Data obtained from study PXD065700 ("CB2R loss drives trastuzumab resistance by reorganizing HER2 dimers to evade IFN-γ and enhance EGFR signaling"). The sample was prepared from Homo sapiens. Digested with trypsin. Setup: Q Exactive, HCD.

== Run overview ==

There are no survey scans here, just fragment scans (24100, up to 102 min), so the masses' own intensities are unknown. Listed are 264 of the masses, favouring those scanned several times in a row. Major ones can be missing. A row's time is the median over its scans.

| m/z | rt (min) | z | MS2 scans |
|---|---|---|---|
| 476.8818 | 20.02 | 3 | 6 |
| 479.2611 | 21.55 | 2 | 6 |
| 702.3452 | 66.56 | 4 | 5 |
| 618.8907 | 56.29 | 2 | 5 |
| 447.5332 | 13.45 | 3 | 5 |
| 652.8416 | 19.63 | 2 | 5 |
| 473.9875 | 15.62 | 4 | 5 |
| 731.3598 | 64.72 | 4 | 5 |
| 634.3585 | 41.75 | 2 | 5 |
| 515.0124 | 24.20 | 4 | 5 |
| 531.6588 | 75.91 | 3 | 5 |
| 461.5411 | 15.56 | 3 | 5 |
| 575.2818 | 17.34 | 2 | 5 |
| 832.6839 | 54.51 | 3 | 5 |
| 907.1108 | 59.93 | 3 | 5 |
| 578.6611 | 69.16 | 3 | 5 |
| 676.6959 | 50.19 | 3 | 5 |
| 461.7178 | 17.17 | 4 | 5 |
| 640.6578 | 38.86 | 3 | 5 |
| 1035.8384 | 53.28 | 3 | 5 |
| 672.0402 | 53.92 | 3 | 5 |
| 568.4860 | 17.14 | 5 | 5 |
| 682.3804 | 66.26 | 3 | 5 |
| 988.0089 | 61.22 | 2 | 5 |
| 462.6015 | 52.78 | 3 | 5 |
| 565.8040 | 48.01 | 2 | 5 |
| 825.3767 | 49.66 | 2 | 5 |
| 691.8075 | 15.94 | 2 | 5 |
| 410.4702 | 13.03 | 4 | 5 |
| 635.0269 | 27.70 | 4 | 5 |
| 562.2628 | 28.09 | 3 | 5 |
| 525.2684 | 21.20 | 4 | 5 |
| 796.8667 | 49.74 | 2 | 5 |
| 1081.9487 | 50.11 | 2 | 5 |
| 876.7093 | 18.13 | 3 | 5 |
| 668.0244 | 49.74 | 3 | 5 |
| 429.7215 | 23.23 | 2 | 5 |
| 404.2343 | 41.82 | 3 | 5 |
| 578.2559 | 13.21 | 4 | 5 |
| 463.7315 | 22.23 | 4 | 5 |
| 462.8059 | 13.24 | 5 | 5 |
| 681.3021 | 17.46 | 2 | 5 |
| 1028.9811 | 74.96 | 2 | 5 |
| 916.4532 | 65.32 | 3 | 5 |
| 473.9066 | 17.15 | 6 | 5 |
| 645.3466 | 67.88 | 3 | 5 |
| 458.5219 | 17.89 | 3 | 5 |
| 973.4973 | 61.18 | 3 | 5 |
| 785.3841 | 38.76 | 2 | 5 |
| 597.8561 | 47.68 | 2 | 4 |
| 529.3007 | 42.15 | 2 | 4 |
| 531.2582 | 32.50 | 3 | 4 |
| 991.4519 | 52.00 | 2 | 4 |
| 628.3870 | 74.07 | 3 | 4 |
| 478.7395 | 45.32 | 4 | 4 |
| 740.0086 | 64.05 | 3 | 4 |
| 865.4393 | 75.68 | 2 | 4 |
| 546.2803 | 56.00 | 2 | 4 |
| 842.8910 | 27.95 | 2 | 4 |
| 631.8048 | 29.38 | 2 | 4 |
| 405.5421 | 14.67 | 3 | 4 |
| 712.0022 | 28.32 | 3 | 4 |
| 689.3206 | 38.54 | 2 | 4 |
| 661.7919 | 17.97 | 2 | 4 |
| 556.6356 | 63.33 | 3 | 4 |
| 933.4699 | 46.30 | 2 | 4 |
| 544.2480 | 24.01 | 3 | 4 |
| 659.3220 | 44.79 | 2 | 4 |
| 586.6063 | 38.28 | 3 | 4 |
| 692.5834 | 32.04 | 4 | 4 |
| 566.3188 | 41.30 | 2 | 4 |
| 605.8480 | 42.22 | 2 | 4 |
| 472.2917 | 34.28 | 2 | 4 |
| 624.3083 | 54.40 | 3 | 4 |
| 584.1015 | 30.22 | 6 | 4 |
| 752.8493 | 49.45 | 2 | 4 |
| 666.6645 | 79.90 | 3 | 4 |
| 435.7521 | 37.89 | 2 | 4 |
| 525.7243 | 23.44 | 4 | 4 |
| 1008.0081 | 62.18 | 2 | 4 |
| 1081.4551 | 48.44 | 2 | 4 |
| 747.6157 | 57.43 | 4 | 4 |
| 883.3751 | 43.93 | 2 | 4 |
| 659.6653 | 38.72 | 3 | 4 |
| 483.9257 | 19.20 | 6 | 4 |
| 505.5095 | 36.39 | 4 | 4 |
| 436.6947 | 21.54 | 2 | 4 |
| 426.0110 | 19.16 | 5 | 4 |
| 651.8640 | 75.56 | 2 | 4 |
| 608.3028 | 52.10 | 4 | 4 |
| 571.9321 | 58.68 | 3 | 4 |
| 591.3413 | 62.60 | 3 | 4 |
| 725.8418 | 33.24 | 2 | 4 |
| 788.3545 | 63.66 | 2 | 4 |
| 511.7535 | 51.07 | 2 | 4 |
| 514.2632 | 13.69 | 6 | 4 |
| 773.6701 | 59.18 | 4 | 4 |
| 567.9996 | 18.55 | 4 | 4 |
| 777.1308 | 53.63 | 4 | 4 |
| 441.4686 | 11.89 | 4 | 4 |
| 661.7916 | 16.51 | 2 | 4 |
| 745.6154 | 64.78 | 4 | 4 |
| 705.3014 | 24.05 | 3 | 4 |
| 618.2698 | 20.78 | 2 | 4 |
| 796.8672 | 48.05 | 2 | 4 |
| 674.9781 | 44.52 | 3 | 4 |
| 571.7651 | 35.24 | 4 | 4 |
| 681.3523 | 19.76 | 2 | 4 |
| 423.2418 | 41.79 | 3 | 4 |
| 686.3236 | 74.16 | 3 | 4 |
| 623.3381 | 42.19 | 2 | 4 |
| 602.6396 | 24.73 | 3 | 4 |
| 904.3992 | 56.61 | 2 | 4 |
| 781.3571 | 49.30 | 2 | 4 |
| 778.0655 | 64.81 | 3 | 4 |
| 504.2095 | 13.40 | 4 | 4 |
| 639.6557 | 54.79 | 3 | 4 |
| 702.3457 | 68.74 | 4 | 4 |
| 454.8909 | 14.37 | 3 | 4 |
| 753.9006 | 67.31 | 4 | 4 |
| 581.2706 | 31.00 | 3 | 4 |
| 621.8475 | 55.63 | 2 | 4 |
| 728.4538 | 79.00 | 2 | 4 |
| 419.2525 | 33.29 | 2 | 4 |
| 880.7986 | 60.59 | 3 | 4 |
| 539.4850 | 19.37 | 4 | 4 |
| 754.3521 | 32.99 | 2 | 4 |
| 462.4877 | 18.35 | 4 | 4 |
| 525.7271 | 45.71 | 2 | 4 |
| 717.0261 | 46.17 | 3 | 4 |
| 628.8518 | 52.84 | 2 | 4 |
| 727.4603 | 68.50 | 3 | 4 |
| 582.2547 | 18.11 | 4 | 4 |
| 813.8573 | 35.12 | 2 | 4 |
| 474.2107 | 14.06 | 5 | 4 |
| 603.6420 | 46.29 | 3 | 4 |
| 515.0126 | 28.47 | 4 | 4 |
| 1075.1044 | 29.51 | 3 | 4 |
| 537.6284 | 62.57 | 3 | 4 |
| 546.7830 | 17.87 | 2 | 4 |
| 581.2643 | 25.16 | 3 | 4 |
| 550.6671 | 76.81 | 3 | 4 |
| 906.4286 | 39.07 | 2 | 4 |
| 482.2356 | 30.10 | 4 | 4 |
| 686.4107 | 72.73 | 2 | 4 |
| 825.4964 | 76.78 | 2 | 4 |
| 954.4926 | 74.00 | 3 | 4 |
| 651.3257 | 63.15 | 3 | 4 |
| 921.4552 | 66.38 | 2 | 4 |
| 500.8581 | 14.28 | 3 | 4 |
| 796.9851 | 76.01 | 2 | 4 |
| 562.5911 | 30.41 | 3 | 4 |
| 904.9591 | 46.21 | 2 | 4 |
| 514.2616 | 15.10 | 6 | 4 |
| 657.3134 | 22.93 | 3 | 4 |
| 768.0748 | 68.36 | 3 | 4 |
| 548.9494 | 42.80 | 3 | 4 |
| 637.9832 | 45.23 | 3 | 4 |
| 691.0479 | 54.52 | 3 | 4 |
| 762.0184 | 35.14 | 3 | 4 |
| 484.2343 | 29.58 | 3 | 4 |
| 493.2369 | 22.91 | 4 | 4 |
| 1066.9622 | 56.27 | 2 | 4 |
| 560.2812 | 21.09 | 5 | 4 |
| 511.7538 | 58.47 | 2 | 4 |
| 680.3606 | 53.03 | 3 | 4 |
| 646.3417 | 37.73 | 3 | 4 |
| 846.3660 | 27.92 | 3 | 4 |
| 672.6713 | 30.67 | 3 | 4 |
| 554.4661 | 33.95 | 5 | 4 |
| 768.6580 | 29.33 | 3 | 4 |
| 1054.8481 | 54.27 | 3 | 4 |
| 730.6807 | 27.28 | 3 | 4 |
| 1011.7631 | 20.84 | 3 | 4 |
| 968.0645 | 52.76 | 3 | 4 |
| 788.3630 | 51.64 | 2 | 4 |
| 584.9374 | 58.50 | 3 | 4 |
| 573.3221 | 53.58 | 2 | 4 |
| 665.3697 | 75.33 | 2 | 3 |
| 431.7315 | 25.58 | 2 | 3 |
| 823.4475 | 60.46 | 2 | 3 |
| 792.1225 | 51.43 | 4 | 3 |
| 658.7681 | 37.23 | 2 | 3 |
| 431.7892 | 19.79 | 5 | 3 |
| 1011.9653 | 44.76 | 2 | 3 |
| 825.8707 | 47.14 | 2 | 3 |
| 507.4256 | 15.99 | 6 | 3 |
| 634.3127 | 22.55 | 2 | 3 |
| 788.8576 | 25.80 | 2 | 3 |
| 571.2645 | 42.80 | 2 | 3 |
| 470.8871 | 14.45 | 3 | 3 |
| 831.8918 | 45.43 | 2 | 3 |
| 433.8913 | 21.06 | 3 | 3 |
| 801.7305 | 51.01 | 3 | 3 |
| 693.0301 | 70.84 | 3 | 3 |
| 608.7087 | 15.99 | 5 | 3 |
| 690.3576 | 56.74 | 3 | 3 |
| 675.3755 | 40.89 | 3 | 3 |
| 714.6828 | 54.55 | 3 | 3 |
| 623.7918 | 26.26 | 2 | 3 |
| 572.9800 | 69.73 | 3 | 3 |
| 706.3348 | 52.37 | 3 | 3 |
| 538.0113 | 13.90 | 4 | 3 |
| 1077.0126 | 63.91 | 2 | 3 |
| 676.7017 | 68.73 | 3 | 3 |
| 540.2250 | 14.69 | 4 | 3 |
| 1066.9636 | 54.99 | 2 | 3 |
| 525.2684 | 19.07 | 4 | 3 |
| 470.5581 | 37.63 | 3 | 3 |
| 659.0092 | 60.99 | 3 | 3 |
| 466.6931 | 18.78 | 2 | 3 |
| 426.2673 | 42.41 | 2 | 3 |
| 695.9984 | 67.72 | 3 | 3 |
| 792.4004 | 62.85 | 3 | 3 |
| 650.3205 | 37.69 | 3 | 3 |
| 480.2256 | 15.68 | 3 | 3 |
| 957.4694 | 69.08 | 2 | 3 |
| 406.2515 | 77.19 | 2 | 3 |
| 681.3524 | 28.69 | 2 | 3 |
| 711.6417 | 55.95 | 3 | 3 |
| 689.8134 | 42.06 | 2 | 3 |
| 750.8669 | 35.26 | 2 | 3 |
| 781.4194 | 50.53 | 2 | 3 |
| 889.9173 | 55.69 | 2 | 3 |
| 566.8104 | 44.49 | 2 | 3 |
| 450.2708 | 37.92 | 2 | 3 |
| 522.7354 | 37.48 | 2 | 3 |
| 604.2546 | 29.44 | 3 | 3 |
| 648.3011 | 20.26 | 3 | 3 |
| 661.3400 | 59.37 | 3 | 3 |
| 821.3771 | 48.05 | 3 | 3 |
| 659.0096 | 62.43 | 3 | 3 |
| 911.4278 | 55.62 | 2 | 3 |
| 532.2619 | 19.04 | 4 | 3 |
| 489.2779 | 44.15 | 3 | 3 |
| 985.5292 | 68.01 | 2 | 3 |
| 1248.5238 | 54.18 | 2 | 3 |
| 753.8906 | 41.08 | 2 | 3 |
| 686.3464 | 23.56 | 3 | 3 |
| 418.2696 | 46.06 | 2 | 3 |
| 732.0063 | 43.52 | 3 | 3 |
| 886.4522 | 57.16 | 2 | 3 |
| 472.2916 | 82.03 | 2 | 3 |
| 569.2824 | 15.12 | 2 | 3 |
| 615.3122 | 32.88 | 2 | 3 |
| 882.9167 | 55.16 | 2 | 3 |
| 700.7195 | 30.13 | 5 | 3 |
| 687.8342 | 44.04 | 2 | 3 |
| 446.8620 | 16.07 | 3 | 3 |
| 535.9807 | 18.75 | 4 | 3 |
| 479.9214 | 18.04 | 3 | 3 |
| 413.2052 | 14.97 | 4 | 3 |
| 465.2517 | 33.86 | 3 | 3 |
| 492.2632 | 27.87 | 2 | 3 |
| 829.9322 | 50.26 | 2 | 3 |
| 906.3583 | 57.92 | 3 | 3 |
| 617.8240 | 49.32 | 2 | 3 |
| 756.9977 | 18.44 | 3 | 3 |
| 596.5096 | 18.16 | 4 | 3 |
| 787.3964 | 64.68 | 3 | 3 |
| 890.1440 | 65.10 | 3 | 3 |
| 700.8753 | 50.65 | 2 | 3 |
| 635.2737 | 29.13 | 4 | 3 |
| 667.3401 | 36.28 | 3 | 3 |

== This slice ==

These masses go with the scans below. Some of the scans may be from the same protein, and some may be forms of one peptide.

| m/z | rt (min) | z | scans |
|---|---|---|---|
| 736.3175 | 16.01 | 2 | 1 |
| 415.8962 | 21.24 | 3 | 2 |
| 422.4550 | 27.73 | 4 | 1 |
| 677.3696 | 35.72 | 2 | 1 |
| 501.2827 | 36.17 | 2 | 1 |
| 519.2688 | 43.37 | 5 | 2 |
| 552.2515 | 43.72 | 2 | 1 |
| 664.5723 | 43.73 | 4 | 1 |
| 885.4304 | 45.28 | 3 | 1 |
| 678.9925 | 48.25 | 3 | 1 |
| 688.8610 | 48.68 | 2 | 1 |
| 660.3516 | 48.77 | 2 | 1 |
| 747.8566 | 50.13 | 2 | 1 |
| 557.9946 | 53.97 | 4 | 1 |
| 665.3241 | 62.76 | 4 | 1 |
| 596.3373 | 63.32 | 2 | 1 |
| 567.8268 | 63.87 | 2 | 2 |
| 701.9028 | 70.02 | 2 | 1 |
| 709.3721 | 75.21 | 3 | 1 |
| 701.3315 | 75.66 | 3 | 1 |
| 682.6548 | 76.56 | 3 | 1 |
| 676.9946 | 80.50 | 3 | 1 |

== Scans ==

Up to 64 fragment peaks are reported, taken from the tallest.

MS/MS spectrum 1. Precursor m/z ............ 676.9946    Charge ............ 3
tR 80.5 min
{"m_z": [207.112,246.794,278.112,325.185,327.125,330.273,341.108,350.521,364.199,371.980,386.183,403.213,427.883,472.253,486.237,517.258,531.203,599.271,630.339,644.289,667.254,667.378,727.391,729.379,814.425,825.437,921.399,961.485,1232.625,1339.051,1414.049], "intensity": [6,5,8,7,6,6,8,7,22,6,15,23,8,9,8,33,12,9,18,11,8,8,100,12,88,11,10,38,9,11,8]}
Peptide matches:
- ATENDIYNFFSPLNPMR (prob. 0.90)
Source protein: Heterogeneous nuclear ribonucleoprotein H2 (HNRNPH2, P55795)
Identified fragments: 727.391: y6, 814.425: y7, 961.485: y8, 517.258: y4, 403.213: y3, 364.199: y6^2, 630.339: y5, 386.183: y3-NH3, 531.203: b5, 644.289: b6, 921.399: b8, 278.112: internal YN, 325.185: internal PLN

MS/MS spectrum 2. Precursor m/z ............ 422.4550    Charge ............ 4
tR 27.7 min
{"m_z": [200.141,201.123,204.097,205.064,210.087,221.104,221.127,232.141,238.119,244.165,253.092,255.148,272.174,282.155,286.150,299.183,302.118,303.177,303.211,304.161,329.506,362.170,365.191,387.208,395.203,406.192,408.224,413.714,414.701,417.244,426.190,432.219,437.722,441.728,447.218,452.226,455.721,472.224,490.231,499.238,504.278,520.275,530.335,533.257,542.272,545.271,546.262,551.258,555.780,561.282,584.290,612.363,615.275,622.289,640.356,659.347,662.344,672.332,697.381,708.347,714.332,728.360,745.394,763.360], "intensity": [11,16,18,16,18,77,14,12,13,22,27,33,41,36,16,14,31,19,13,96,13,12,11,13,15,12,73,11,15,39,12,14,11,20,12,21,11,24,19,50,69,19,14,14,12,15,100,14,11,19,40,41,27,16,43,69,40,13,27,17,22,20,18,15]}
Peptide matches:
- M[Oxidation]GPLGLDH[Carbamidomethyl]MASSIER (prob. 0.15)
- M[Oxidation]GPLGLDHM[Carbamidomethyl]ASSIER (prob. 0.05)
- [Carbamidomethyl]-M[Oxidation]GPLGLDHMASSIER (prob. 0.05)
- M[Oxidation]GPLGLD[Carbamidomethyl]HMASSIER (prob. 0.05)
Localization is not certain.
Source protein: Heterogeneous nuclear ribonucleoprotein M (HNRNPM, P52272), if the peptide is right
Identified fragments for the leading candidate: 304.161: y2, 408.224: b5-CH4SO, 504.278: y4, 662.344: y6, 417.244: y3, 302.118: b3, 472.224: b5, 286.150: y2-H2O, 205.064: b2, 238.119: b3-CH4SO

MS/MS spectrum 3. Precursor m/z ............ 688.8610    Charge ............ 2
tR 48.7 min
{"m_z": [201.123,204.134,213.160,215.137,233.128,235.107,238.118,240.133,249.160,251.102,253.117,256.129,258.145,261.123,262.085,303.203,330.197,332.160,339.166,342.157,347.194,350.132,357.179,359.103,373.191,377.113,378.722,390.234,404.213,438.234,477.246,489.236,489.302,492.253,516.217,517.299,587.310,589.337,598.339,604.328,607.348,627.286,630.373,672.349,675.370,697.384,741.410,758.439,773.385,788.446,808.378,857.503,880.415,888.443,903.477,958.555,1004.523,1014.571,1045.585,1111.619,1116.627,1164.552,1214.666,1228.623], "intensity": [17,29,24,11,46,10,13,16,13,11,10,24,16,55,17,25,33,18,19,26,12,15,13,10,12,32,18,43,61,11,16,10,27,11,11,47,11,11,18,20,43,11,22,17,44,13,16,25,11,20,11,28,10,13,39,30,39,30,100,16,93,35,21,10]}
Peptide matches: unassigned

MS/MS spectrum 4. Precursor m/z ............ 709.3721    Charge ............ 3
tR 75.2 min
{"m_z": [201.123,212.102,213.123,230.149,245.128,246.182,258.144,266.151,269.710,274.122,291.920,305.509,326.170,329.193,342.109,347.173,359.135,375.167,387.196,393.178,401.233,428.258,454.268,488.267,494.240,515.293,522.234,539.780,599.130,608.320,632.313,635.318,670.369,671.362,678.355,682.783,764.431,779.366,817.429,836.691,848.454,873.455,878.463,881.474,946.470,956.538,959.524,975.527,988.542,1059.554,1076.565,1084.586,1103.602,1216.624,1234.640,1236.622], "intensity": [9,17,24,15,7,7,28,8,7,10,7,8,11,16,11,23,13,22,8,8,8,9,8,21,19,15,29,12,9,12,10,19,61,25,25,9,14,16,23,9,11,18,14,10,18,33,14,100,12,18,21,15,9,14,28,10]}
Peptide matches:
- [Carbamidomethyl]-LSPGGYFIGTTPNSFELIR (prob. 0.35)
Source protein: mRNA cap guanine-N(7) methyltransferase (RNMT, O43148), if the peptide is right
Identified fragments: 975.527: y8, 522.234: internal PGGYF, 1234.640: y11, 258.144: b2, 375.167: internal PGGY, 1076.565: y9, 488.267: y8^2, 635.318: internal PGGYFI, 1059.554: y9-NH3, 212.102: internal PGG, 779.366: b7, 230.149: a2, 1216.624: y11-H2O, 764.431: y6, 878.463: y7, 632.313: b6

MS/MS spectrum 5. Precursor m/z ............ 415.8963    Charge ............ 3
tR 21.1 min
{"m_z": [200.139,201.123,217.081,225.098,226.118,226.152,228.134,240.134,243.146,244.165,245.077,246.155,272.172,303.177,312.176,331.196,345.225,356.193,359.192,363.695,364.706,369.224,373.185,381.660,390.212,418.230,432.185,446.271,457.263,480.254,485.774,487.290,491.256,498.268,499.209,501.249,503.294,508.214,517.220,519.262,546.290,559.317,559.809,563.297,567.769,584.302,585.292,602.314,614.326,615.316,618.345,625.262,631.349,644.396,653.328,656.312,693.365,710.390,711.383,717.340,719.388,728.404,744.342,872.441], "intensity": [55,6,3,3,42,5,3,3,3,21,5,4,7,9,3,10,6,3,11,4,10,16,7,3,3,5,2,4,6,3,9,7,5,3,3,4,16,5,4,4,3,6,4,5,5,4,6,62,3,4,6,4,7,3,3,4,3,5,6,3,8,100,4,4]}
Peptide matches:
- GAFGK[Carbamidomethyl]PQGTVAR (prob. 0.75)
- [Carbamidomethyl]-GAFGKPQGTVAR (prob. 0.10)
Localization is not certain.
Source protein: Large ribosomal subunit protein uL16 (RPL10, P27635) (or a close relative)
Identified fragments for the leading candidate: 728.404: y7, 503.294: y5, 364.706: y7^2, 485.774: y9^2, 631.349: y6, 559.317: y10^2, 345.225: y3, 711.383: y7-NH3, 457.263: y8^2, 710.390: y7-H2O, 246.155: y2, 615.316: b6, 501.249: b5-NH3, 446.271: y4, 614.326: y6-NH3, 356.193: y7-NH3^2, 390.212: internal FGK[Carbamidomethyl], 243.146: y5-H2O^2

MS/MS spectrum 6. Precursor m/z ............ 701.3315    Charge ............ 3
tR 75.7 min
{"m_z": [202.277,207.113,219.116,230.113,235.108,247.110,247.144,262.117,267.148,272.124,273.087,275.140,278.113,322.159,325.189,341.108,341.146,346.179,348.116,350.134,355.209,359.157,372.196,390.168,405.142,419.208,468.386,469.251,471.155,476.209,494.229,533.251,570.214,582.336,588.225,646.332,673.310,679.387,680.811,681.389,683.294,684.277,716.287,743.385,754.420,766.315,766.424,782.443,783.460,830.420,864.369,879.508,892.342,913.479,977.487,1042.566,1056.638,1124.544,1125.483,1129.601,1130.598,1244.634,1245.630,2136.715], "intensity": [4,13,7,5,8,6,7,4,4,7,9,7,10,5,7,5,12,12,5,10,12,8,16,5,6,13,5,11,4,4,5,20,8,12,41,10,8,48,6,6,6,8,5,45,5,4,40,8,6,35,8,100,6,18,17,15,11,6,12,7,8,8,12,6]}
Peptide matches:
- [Carbamidomethyl]-ATENDIYNFFSPLNPM[Oxidation]R (prob. 0.70)
Source protein: Heterogeneous nuclear ribonucleoprotein H2 (HNRNPH2, P55795), if the peptide is right
Identified fragments: 679.387: y6-CH4SO, 743.385: y6, 588.225: b5, 766.424: y7-CH4SO, 830.420: y7, 533.251: y4, 977.487: y8, 372.196: y6^2, 419.208: y3, 355.209: y3-CH4SO, 1125.483: b9, 582.336: y5-CH4SO, 341.146: b3-H2O, 469.251: y4-CH4SO, 646.332: y5, 684.277: b6-NH3, 864.369: b7, 570.214: b5-H2O, 359.157: b3, 325.189: internal PLN, 683.294: b6-H2O, 1124.544: y9, 230.113: b2, 322.159: y2

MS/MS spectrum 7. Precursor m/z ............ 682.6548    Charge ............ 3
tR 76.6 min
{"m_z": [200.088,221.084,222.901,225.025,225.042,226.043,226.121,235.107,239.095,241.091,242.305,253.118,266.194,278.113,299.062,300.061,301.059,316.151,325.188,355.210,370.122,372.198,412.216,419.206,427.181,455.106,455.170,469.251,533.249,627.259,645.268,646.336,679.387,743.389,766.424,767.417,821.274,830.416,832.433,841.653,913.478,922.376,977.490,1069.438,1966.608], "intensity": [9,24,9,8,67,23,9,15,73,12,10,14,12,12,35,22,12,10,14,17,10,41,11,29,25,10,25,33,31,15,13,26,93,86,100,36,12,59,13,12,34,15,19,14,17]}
Peptide matches:
- ATEN[Deamidated]DIYNFFSPLNPM[Oxidation]R (prob. 0.80)
Source protein: Heterogeneous nuclear ribonucleoprotein H2 (HNRNPH2, P55795), if the peptide is right
Identified fragments: 766.424: y7-CH4SO, 679.387: y6-CH4SO, 743.389: y6, 830.416: y7, 372.198: y6^2, 469.251: y4-CH4SO, 533.249: y4, 419.206: y3, 646.336: y5, 977.490: y8, 355.210: y3-CH4SO, 922.376: b8, 627.259: b6-H2O, 325.188: internal PLN, 1069.438: b9, 645.268: b6, 412.216: internal SPLN

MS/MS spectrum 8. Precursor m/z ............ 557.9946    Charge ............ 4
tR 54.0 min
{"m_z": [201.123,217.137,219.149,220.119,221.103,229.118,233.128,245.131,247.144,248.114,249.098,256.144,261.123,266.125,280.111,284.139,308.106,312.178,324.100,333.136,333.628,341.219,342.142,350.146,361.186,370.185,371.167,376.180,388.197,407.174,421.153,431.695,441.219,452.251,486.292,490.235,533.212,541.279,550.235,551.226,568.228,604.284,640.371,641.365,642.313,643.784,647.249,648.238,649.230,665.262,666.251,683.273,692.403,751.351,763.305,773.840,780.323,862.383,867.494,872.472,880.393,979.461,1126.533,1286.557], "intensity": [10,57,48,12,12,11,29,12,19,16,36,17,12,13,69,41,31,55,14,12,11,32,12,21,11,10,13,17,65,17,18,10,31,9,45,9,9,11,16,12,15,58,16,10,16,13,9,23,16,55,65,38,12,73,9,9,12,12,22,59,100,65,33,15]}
Peptide matches:
- QHTSNDPYC[Carbamidomethyl]FVEFYEHR (prob. 0.99)
Source protein: a variant or close relative of Nucleolysin TIAR (TIAL1, Q01085)
Identified fragments: 880.393: y6, 751.351: y5, 280.111: internal C[Carbamidomethyl]F-CO, 979.461: y7, 666.251: b6-NH3, 604.284: y4, 312.178: y2, 665.262: b6-H2O, 219.149: internal FV-CO, 683.273: b6, 249.098: b2-NH3, 1126.533: y8, 441.219: y3, 308.106: internal C[Carbamidomethyl]F, 233.128: internal PY-CO, 350.146: b3-NH3, 247.144: internal FV, 421.153: internal PYC[Carbamidomethyl], 407.174: internal C[Carbamidomethyl]FV, 376.180: y5^2, 550.235: b5-H2O, 248.114: b2-H2O, 1286.557: y9, 324.100: internal YC[Carbamidomethyl], 643.784: y9^2, 266.125: b2, 551.226: b5-NH3, 342.142: b6^2, 780.323: b7, 333.136: b6-H2O^2, 862.383: y6-H2O, 261.123: internal PY, 333.628: b6-NH3^2, 229.118: internal VE, 431.695: y6-H2O^2, 201.123: internal VE-CO, 490.235: y7^2, 763.305: b7-NH3, 773.840: y11^2

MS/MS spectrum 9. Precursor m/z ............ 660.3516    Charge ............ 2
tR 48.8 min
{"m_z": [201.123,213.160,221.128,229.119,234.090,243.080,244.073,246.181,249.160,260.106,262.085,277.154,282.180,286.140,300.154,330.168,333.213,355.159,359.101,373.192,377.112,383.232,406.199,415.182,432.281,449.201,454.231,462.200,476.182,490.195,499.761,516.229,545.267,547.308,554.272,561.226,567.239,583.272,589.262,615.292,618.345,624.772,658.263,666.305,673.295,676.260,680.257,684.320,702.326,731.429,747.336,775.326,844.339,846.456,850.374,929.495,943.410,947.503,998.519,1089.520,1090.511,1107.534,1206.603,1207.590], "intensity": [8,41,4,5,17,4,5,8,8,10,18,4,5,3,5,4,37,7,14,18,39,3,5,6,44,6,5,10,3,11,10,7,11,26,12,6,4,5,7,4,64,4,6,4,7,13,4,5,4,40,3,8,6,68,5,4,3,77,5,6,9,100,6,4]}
Peptide matches:
- LVC[Carbamidomethyl]TDIADVSVK (prob. 0.99)
Source protein: mRNA cap guanine-N(7) methyltransferase (RNMT, O43148)
Identified fragments: 1107.534: y10, 947.503: y9, 846.456: y8, 618.345: y6, 432.281: y4, 213.160: b2, 731.429: y7, 377.112: internal C[Carbamidomethyl]TD, 333.213: y3, 547.308: y5, 262.085: internal C[Carbamidomethyl]T, 373.192: b3, 234.090: internal C[Carbamidomethyl]T-CO, 359.101: internal C[Carbamidomethyl]TD-H2O, 554.272: y10^2, 490.195: internal C[Carbamidomethyl]TDI, 545.267: y10-H2O^2, 260.106: internal VC[Carbamidomethyl], 1090.511: y10-NH3, 201.123: internal DI-CO, 246.181: y2, 589.262: b5, 415.182: internal DIAD, 1089.520: y10-H2O, 1206.603: y11, 244.073: internal C[Carbamidomethyl]T-H2O, 229.119: internal DI, 300.154: internal DIA, 929.495: y9-H2O, 330.168: internal TDI, 286.140: internal ADV, 476.182: internal VC[Carbamidomethyl]TD

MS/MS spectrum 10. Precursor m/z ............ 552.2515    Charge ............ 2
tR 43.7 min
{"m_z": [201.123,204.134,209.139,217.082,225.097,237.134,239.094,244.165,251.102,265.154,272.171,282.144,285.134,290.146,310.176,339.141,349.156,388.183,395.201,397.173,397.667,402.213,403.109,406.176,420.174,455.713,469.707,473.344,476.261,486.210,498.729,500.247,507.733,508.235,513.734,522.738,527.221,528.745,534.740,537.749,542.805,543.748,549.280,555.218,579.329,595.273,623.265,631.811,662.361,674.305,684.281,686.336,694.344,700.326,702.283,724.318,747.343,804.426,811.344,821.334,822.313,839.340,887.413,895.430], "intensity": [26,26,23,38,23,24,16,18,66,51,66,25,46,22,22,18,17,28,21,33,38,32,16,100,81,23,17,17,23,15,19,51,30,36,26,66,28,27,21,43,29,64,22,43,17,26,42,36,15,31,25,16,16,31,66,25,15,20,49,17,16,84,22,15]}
Peptide matches:
- DTSNHFHVF (prob. 0.99)
Source protein: Nucleolysin TIAR (TIAL1, Q01085)
Identified fragments: 839.340: b7, 420.174: b7^2, 702.283: b6, 265.154: y2, 811.344: a7, 555.218: b5, 217.082: b2, 402.213: y3, 527.221: a5, 887.413: y7, 549.280: y4, 339.141: internal SNH, 469.707: b8^2, 821.334: b7-H2O, 822.313: b7-NH3, 686.336: y5, 486.210: internal SNHF

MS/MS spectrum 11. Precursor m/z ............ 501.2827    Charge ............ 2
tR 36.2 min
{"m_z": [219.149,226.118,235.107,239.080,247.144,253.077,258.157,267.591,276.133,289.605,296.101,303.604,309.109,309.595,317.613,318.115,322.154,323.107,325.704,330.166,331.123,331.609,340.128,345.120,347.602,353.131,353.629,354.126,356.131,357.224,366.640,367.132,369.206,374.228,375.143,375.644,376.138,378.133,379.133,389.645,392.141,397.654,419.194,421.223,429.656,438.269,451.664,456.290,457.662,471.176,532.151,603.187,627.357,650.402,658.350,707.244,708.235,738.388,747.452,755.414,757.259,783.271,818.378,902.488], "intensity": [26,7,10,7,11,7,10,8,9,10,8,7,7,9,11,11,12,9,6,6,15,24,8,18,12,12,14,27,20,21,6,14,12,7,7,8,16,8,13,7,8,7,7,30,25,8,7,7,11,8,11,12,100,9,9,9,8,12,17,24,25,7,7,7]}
Peptide matches:
- VFQPQNLR (prob. 0.90)
Source protein: Probable proline--tRNA ligase, mitochondrial (PARS2, Q7L3T8)
Identified fragments: 627.357: y5, 219.149: a2, 755.414: y6, 738.388: y6-NH3, 247.144: b2, 902.488: y7

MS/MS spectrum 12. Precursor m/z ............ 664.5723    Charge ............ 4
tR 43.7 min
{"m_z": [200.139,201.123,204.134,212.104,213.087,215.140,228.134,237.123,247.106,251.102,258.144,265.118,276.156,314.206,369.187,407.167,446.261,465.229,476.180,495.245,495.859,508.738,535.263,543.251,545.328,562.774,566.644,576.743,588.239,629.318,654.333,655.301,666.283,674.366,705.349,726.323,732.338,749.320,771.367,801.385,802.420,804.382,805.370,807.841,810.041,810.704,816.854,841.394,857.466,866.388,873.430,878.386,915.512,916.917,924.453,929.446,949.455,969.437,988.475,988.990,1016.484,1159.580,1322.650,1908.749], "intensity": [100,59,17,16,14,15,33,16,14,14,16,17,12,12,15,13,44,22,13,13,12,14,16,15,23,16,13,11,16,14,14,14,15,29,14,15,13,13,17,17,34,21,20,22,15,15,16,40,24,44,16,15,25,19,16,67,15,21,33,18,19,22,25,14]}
Peptide matches:
- NLEEGHSSTVAAHYN[Deamidated]ELQEVGLEK (prob. 0.98)
Source protein: mRNA cap guanine-N(7) methyltransferase (RNMT, O43148)
Identified fragments: 200.139: a2, 446.261: y4, 802.420: y7, 988.475: y18^2, 228.134: b2, 674.366: y6, 1322.650: y11, 915.512: y8, 545.328: y5, 1159.580: y10, 801.385: y14^2, 258.144: y2-H2O, 810.041: y22^3, 543.251: b5, 749.320: b7-H2O, 276.156: y2

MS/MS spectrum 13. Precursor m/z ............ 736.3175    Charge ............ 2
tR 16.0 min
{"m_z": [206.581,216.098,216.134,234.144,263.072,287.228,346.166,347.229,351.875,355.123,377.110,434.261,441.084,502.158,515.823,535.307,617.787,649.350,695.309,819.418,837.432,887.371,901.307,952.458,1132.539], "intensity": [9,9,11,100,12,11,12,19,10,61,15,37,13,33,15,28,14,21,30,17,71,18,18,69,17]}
Peptide matches:
- EENM[Oxidation]DTSNTSISK (prob. 0.99)
Source protein: La-related protein 7 (LARP7, Q4G0J3)
Identified fragments: 234.144: y2, 837.432: y8, 952.458: y9, 355.123: b3-H2O, 434.261: y4, 502.158: b4-H2O, 535.307: y5, 649.350: y6, 347.229: y3, 819.418: y8-H2O, 377.110: internal NM[Oxidation]D, 263.072: internal M[Oxidation]D, 216.134: y2-H2O, 216.098: internal NT

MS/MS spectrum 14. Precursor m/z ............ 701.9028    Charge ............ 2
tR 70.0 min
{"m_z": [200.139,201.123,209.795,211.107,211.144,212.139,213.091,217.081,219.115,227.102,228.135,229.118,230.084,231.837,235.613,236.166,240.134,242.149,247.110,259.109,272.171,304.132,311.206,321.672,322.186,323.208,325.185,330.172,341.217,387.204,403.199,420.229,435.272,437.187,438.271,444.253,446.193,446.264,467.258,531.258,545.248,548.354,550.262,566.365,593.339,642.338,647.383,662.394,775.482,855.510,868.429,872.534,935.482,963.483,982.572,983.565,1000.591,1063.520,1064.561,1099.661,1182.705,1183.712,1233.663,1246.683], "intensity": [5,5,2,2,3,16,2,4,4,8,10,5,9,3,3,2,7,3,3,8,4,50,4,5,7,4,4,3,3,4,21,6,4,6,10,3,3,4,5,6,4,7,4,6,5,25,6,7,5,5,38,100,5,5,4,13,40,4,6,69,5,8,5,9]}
Peptide matches:
- [Carbamidomethyl]-VM[Oxidation]VQPINLIFR (prob. 0.85)
Source protein: Small nuclear ribonucleoprotein E (SNRPE, P62304)
Identified fragments: 872.534: y7, 1099.661: y9, 304.132: b2, 1000.591: y8, 403.199: b3, 983.565: y8-NH3, 228.135: internal VQ, 438.271: internal VQPI, 240.134: b2-CH4SO, 548.354: y4, 662.394: y5, 322.186: y2, 531.258: b4, 855.510: y7-NH3, 467.258: b4-CH4SO, 200.139: internal VQ-CO, 775.482: y6, 435.272: y3, 325.185: internal VQP, 219.115: internal M[Oxidation]V-CO, 247.110: internal M[Oxidation]V, 341.217: internal INL, 211.144: internal PI

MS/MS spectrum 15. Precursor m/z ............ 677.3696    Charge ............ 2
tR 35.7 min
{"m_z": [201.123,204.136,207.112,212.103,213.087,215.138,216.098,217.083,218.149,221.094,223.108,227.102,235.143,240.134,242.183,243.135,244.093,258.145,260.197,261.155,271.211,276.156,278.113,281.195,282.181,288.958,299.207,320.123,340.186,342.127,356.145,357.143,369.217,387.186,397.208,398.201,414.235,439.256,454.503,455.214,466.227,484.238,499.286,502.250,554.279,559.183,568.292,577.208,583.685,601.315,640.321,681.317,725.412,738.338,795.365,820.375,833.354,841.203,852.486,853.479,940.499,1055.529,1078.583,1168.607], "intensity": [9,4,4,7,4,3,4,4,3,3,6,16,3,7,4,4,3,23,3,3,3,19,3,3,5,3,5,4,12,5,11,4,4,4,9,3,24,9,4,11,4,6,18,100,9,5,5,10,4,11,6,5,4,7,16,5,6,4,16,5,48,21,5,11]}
Peptide matches:
- [Carbamidomethyl]-KLDPEIVPEEK (prob. 0.75)
- K[Carbamidomethyl]LDPEIVPEEK (prob. 0.15)
Localization is not certain.
Source protein: mRNA cap guanine-N(7) methyltransferase (RNMT, O43148)
Identified fragments for the leading candidate: 502.250: y4, 940.499: y8, 414.235: b3, 258.145: y2-H2O, 1055.529: y9, 276.156: y2, 852.486: b7, 227.102: internal PE, 340.186: internal PEI, 1168.607: y10, 455.214: internal LDPE, 601.315: y5, 356.145: internal PEE, 439.256: internal PEIV, 397.208: b3-NH3, 640.321: b5, 484.238: y4-H2O, 299.207: b2, 282.181: b2-NH3, 342.127: internal DPE, 1078.583: b9, 243.135: internal EI, 387.186: y3-H2O, 213.087: internal DP, 281.195: b2-H2O, 215.138: internal EI-CO, 271.211: a2

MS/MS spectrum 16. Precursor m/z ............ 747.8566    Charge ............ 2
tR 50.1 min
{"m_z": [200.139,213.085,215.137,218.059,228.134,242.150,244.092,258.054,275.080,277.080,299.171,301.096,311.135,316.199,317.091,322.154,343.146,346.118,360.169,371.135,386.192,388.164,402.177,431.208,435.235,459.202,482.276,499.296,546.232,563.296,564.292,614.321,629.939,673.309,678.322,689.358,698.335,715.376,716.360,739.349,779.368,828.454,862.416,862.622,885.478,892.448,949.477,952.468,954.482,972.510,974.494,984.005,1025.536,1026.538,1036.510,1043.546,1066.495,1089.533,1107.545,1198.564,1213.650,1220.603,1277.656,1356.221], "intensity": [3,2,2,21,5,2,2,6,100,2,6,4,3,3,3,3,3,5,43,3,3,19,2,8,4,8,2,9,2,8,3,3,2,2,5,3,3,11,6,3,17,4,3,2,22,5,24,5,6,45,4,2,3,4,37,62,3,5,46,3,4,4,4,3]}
Peptide matches:
- C[Carbamidomethyl]GGIASGLTDQLM[Oxidation]R (prob. 0.99)
Source protein: Nucleolysin TIAR (TIAL1, Q01085)
Identified fragments: 275.080: b3, 1043.546: y10-CH4SO, 1107.545: y10, 972.510: y9-CH4SO, 360.169: a4, 1036.510: y9, 949.477: y8, 885.478: y8-CH4SO, 218.059: b2, 388.164: b4, 779.368: y6, 715.376: y6-CH4SO, 499.296: y4-CH4SO, 431.208: a5, 459.202: b5, 563.296: y4, 299.171: internal GGIA, 1089.533: y10-H2O, 892.448: y7, 678.322: y5, 228.134: internal GGI, 828.454: y7-CH4SO, 1213.650: y12-CH4SO, 1277.656: y12, 435.235: y3, 614.321: y5-CH4SO, 322.154: y2, 739.349: precursor-NH3^2, 698.335: b8-H2O, 244.092: internal DQ, 242.150: internal QL, 215.137: internal LT, 546.232: b6

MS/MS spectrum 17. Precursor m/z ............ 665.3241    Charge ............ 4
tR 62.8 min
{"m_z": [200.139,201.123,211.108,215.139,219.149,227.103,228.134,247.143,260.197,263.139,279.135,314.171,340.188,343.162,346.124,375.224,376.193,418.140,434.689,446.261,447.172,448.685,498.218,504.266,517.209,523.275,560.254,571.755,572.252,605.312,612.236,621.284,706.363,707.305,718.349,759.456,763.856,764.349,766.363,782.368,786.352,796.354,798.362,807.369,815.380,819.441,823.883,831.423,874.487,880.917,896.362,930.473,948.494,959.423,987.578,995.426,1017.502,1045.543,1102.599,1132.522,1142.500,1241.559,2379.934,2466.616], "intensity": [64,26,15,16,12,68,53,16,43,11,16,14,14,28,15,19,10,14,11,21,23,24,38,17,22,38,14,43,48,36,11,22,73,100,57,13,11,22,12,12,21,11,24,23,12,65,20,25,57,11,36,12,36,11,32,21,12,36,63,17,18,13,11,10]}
Peptide matches:
- DTSNH[Carbamidomethyl]FHVFVGDLSPEITTEDIK (prob. 0.30)
- [Carbamidomethyl]-DTSNHFHVFVGDLSPEITTEDIK (prob. 0.15)
- D[Carbamidomethyl]TSNHFHVFVGDLSPEITTEDIK (prob. 0.15)
Localization is not certain.
Source protein: Nucleolysin TIAR (TIAL1, Q01085), if the peptide is right
Identified fragments for the leading candidate: 707.305: b12^2, 706.363: y6, 227.103: internal PE, 819.441: y7, 572.252: b9^2 13C, 260.197: y2, 571.755: b9^2, 498.218: b8^2, 523.275: y9^2, 896.362: b7, 948.494: y8, 1045.543: y9, 605.312: y5, 201.123: internal LS, 448.685: b7^2, 798.362: b14-H2O^2, 447.172: internal TTED, 807.369: b14^2, 621.284: b10^2, 995.426: b8, 375.224: y3, 1142.500: b9, 504.266: y4, 247.143: internal VF, 215.139: internal IT, 346.124: internal TED, 340.188: internal PEI, 1241.559: b10, 219.149: internal VF-CO, 930.473: y8-H2O, 612.236: b5, 763.856: b13^2

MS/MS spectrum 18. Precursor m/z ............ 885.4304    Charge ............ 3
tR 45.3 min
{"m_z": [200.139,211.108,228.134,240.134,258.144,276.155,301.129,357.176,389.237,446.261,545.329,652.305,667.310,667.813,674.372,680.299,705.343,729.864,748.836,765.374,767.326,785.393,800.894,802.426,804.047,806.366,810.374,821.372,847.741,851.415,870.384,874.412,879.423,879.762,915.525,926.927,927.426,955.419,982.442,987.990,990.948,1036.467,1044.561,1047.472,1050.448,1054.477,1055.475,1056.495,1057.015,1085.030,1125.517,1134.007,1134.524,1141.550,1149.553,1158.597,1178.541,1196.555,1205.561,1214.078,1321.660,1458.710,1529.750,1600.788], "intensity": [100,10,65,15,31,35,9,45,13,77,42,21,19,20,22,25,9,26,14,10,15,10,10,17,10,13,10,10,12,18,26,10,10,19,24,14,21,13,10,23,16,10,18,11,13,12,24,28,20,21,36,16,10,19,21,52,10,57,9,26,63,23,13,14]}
Against scan 12, the neutral mass is about 0.99 Da lighter. The peaks in common include that scan's b2, y2, y4, y5, y6 and y7. Moved by the same mass, divided by the ion's charge: scan 12's y10 to 1158.597, y11 to 1321.660, y14^2 to 800.894, y18^2 to 987.990.
Peptide matches:
- NLEEGHSSTVAAHYNELQEVGLEK (prob. 0.99)
Source protein: mRNA cap guanine-N(7) methyltransferase (RNMT, O43148)
Identified fragments: 200.139: a2, 446.261: y4, 228.134: b2, 1321.660: y11, 1196.555: b12, 1158.597: y10, 357.176: b3, 545.329: y5, 1125.517: b11, 276.155: y2, 258.144: y2-H2O, 870.384: b16^2, 729.864: y12^2, 1214.078: y22^2, 680.299: b6, 1055.475: b19^2, 987.990: y18^2, 1458.710: y12, 674.372: y6, 1085.030: y20^2, 1149.553: y21^2, 652.305: a6, 927.426: b17^2 13C, 667.813: b13^2 13C, 879.762: precursor-H2O^3 13C, 667.310: b13^2, 1044.561: y9, 802.426: y7, 990.948: b18^2, 767.326: b7, 748.836: b14^2, 926.927: b17^2, 1600.788: y14, 1529.750: y13, 389.237: y3, 955.419: b9, 1054.477: b10, 1036.467: b10-H2O, 211.108: b2-NH3, 765.374: y13^2, 879.423: precursor-H2O^3, 1178.541: b12-H2O, 800.894: y14^2, 982.442: b18-NH3^2, 301.129: internal HY, 1205.561: y22-NH3^2

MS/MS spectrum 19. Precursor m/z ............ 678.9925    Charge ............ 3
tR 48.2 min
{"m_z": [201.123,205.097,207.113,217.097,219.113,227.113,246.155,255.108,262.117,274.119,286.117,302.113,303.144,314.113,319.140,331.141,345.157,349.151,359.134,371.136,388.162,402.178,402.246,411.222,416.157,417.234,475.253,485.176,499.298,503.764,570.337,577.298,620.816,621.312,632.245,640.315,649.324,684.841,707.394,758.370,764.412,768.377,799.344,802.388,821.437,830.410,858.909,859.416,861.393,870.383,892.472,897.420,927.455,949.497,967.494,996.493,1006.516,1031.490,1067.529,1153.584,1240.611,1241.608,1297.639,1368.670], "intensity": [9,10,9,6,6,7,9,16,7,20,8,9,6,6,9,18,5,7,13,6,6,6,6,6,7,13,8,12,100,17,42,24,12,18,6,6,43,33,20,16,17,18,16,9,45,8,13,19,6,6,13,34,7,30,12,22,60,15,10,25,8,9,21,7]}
Peptide matches:
- GNFGGSFAGSFGGAGGHAPGVAR (prob. 0.99)
Source protein: Heterogeneous nuclear ribonucleoprotein M (HNRNPM, P52272)
Identified fragments: 499.298: y5, 1006.516: y12, 821.437: y9, 649.324: y15^2, 570.337: y6, 684.841: y16^2, 949.497: y11, 1153.584: y13, 577.298: y13^2, 1297.639: y15, 707.394: y7, 859.416: y20^2 13C, 764.412: y8, 503.764: y12^2, 758.370: y17^2, 359.134: b4-NH3, 892.472: y10, 858.909: y20^2, 620.816: y14^2, 205.097: internal FG, 319.140: b3, 1241.608: y14 13C, 246.155: y2, 302.113: b3-NH3, 830.410: y19^2, 475.253: y11^2, 1240.611: y14, 262.117: internal NF, 1368.670: y16, 349.151: internal FGGS, 416.157: b5-NH3, 219.113: internal FA, 402.246: y4, 411.222: y9^2, 640.315: y15-H2O^2

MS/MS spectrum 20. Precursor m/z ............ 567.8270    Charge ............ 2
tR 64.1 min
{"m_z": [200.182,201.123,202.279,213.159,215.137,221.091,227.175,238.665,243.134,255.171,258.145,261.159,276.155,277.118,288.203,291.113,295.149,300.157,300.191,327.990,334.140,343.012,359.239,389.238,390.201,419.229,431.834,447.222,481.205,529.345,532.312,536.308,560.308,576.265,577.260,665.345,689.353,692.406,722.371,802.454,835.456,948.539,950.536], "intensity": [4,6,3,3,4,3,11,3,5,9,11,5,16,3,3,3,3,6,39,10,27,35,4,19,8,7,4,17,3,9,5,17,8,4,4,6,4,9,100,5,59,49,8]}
Peptide matches:
- SVLIGEFLEK (prob. 0.99)
Source protein: mRNA cap guanine-N(7) methyltransferase (RNMT, O43148)
Identified fragments: 722.371: y6, 835.456: y7, 948.539: y8, 300.191: b3, 334.140: internal GEF, 389.238: y3, 536.308: y4, 447.222: internal IGEF, 276.155: y2, 258.145: y2-H2O, 227.175: internal LI, 390.201: internal EFL, 300.157: internal IGE, 665.345: y5, 261.159: internal FL, 243.134: internal LE, 215.137: internal LE-CO, 277.118: internal EF, 213.159: internal VL

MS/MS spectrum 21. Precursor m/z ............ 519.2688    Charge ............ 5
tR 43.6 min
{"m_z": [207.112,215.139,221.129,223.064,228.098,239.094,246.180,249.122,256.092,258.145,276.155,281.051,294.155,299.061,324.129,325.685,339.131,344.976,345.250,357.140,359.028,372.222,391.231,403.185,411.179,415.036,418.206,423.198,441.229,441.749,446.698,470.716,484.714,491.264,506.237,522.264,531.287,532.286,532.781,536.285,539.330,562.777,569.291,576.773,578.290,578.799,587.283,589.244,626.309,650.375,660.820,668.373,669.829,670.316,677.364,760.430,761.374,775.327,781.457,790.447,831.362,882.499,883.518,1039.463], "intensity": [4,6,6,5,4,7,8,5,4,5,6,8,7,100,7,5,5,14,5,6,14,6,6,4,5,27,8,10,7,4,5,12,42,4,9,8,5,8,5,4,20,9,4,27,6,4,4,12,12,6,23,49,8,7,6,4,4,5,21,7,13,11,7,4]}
Peptide matches:
- FSTHESAAHAIVSVN[Deamidated]GTTIEGHVVK (prob. 0.85)
Source protein: Nucleolysin TIAR (TIAL1, Q01085)
Identified fragments: 668.373: y6, 484.714: b9^2, 576.773: b11^2, 660.820: b13-H2O^2, 781.457: y7, 539.330: y5, 831.362: b8, 626.309: b12^2, 882.499: y8, 423.198: internal EGHV, 669.829: b13^2, 246.180: y2, 294.155: internal GHV, 324.129: internal EGH, 391.231: y7^2, 325.685: y6-H2O^2, 345.250: y3, 1039.463: b10, 207.112: a2

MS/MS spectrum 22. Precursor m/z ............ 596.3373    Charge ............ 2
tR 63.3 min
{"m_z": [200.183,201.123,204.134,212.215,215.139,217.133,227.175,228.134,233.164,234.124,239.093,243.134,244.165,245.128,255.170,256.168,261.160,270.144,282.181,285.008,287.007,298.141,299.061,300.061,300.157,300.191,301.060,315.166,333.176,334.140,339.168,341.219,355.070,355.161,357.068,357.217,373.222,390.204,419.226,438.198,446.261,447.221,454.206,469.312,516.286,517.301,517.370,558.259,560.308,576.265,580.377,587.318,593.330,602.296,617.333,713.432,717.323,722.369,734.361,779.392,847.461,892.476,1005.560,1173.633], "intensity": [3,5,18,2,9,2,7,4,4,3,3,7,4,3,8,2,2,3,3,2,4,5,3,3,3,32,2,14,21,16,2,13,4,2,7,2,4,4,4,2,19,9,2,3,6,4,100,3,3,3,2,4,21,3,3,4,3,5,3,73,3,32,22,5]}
Peptide matches:
- SVLIGEFLEK[Carbamidomethyl] (prob. 0.40)
- SVLIGEFLE[Carbamidomethyl]K (prob. 0.35)
Localization is not certain.
Source protein: mRNA cap guanine-N(7) methyltransferase (RNMT, O43148), if the peptide is right
Identified fragments for the leading candidate: 779.392: y6, 300.191: b3, 892.476: y7, 1005.560: y8, 593.330: y4, 333.176: y2, 446.261: y3, 204.134: y1, 334.140: internal GEF, 315.166: y2-H2O, 447.221: internal IGEF, 215.139: internal LE-CO, 243.134: internal LE, 227.175: internal LI, 722.369: y5, 390.204: y6^2, 233.164: internal FL-CO, 282.181: b3-H2O, 300.157: internal IGE, 261.160: internal FL

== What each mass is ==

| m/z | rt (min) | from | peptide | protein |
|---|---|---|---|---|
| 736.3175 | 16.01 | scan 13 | EENM[Oxidation]DTSNTSISK | LARP7 |
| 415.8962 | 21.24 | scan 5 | GAFGK[Carbamidomethyl]PQGTVAR (site uncertain) | RPL10 (or a close relative) |
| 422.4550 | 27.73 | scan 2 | M[Oxidation]GPLGLDH[Carbamidomethyl]MASSIER (only a guess) | HNRNPM, if the peptide is right |
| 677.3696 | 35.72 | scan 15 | [Carbamidomethyl]-KLDPEIVPEEK (site uncertain) | RNMT |
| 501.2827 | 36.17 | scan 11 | VFQPQNLR | PARS2 |
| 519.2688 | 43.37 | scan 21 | FSTHESAAHAIVSVN[Deamidated]GTTIEGHVVK | TIAL1 |
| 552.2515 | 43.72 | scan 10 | DTSNHFHVF | TIAL1 |
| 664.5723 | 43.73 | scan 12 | NLEEGHSSTVAAHYN[Deamidated]ELQEVGLEK | RNMT |
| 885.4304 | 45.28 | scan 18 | NLEEGHSSTVAAHYNELQEVGLEK | RNMT |
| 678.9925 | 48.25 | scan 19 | GNFGGSFAGSFGGAGGHAPGVAR | HNRNPM |
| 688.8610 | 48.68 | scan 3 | no label | - |
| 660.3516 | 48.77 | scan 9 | LVC[Carbamidomethyl]TDIADVSVK | RNMT |
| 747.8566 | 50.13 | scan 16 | C[Carbamidomethyl]GGIASGLTDQLM[Oxidation]R | TIAL1 |
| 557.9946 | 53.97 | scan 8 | QHTSNDPYC[Carbamidomethyl]FVEFYEHR | a variant or close relative of TIAL1 |
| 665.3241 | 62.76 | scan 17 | DTSNH[Carbamidomethyl]FHVFVGDLSPEITTEDIK (only a guess) | TIAL1, if the peptide is right |
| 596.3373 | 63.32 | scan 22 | SVLIGEFLEK[Carbamidomethyl] (only a guess) | RNMT, if the peptide is right |
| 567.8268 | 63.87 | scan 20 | SVLIGEFLEK | RNMT |
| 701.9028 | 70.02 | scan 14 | [Carbamidomethyl]-VM[Oxidation]VQPINLIFR | SNRPE |
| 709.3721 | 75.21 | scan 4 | [Carbamidomethyl]-LSPGGYFIGTTPNSFELIR (only a guess) | RNMT, if the peptide is right |
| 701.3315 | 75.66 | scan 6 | [Carbamidomethyl]-ATENDIYNFFSPLNPM[Oxidation]R (uncertain) | HNRNPH2, if the peptide is right |
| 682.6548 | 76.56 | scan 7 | ATEN[Deamidated]DIYNFFSPLNPM[Oxidation]R (uncertain) | HNRNPH2, if the peptide is right |
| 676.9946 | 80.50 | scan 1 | ATENDIYNFFSPLNPMR | HNRNPH2 |

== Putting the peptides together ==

- Scans 8, 10, 16 and 21: 4 peptides of Nucleolysin TIAR (TIAL1, Q01085) or of its close relatives. Scan 17 may belong here too.
- Scans 9, 12, 15, 18 and 20: 4 peptides of mRNA cap guanine-N(7) methyltransferase (RNMT, O43148). These scans cover residues 83-93, 140-163, 181-190 and 223-234 of its 476 residues. Scans 4 and 22 may belong here too.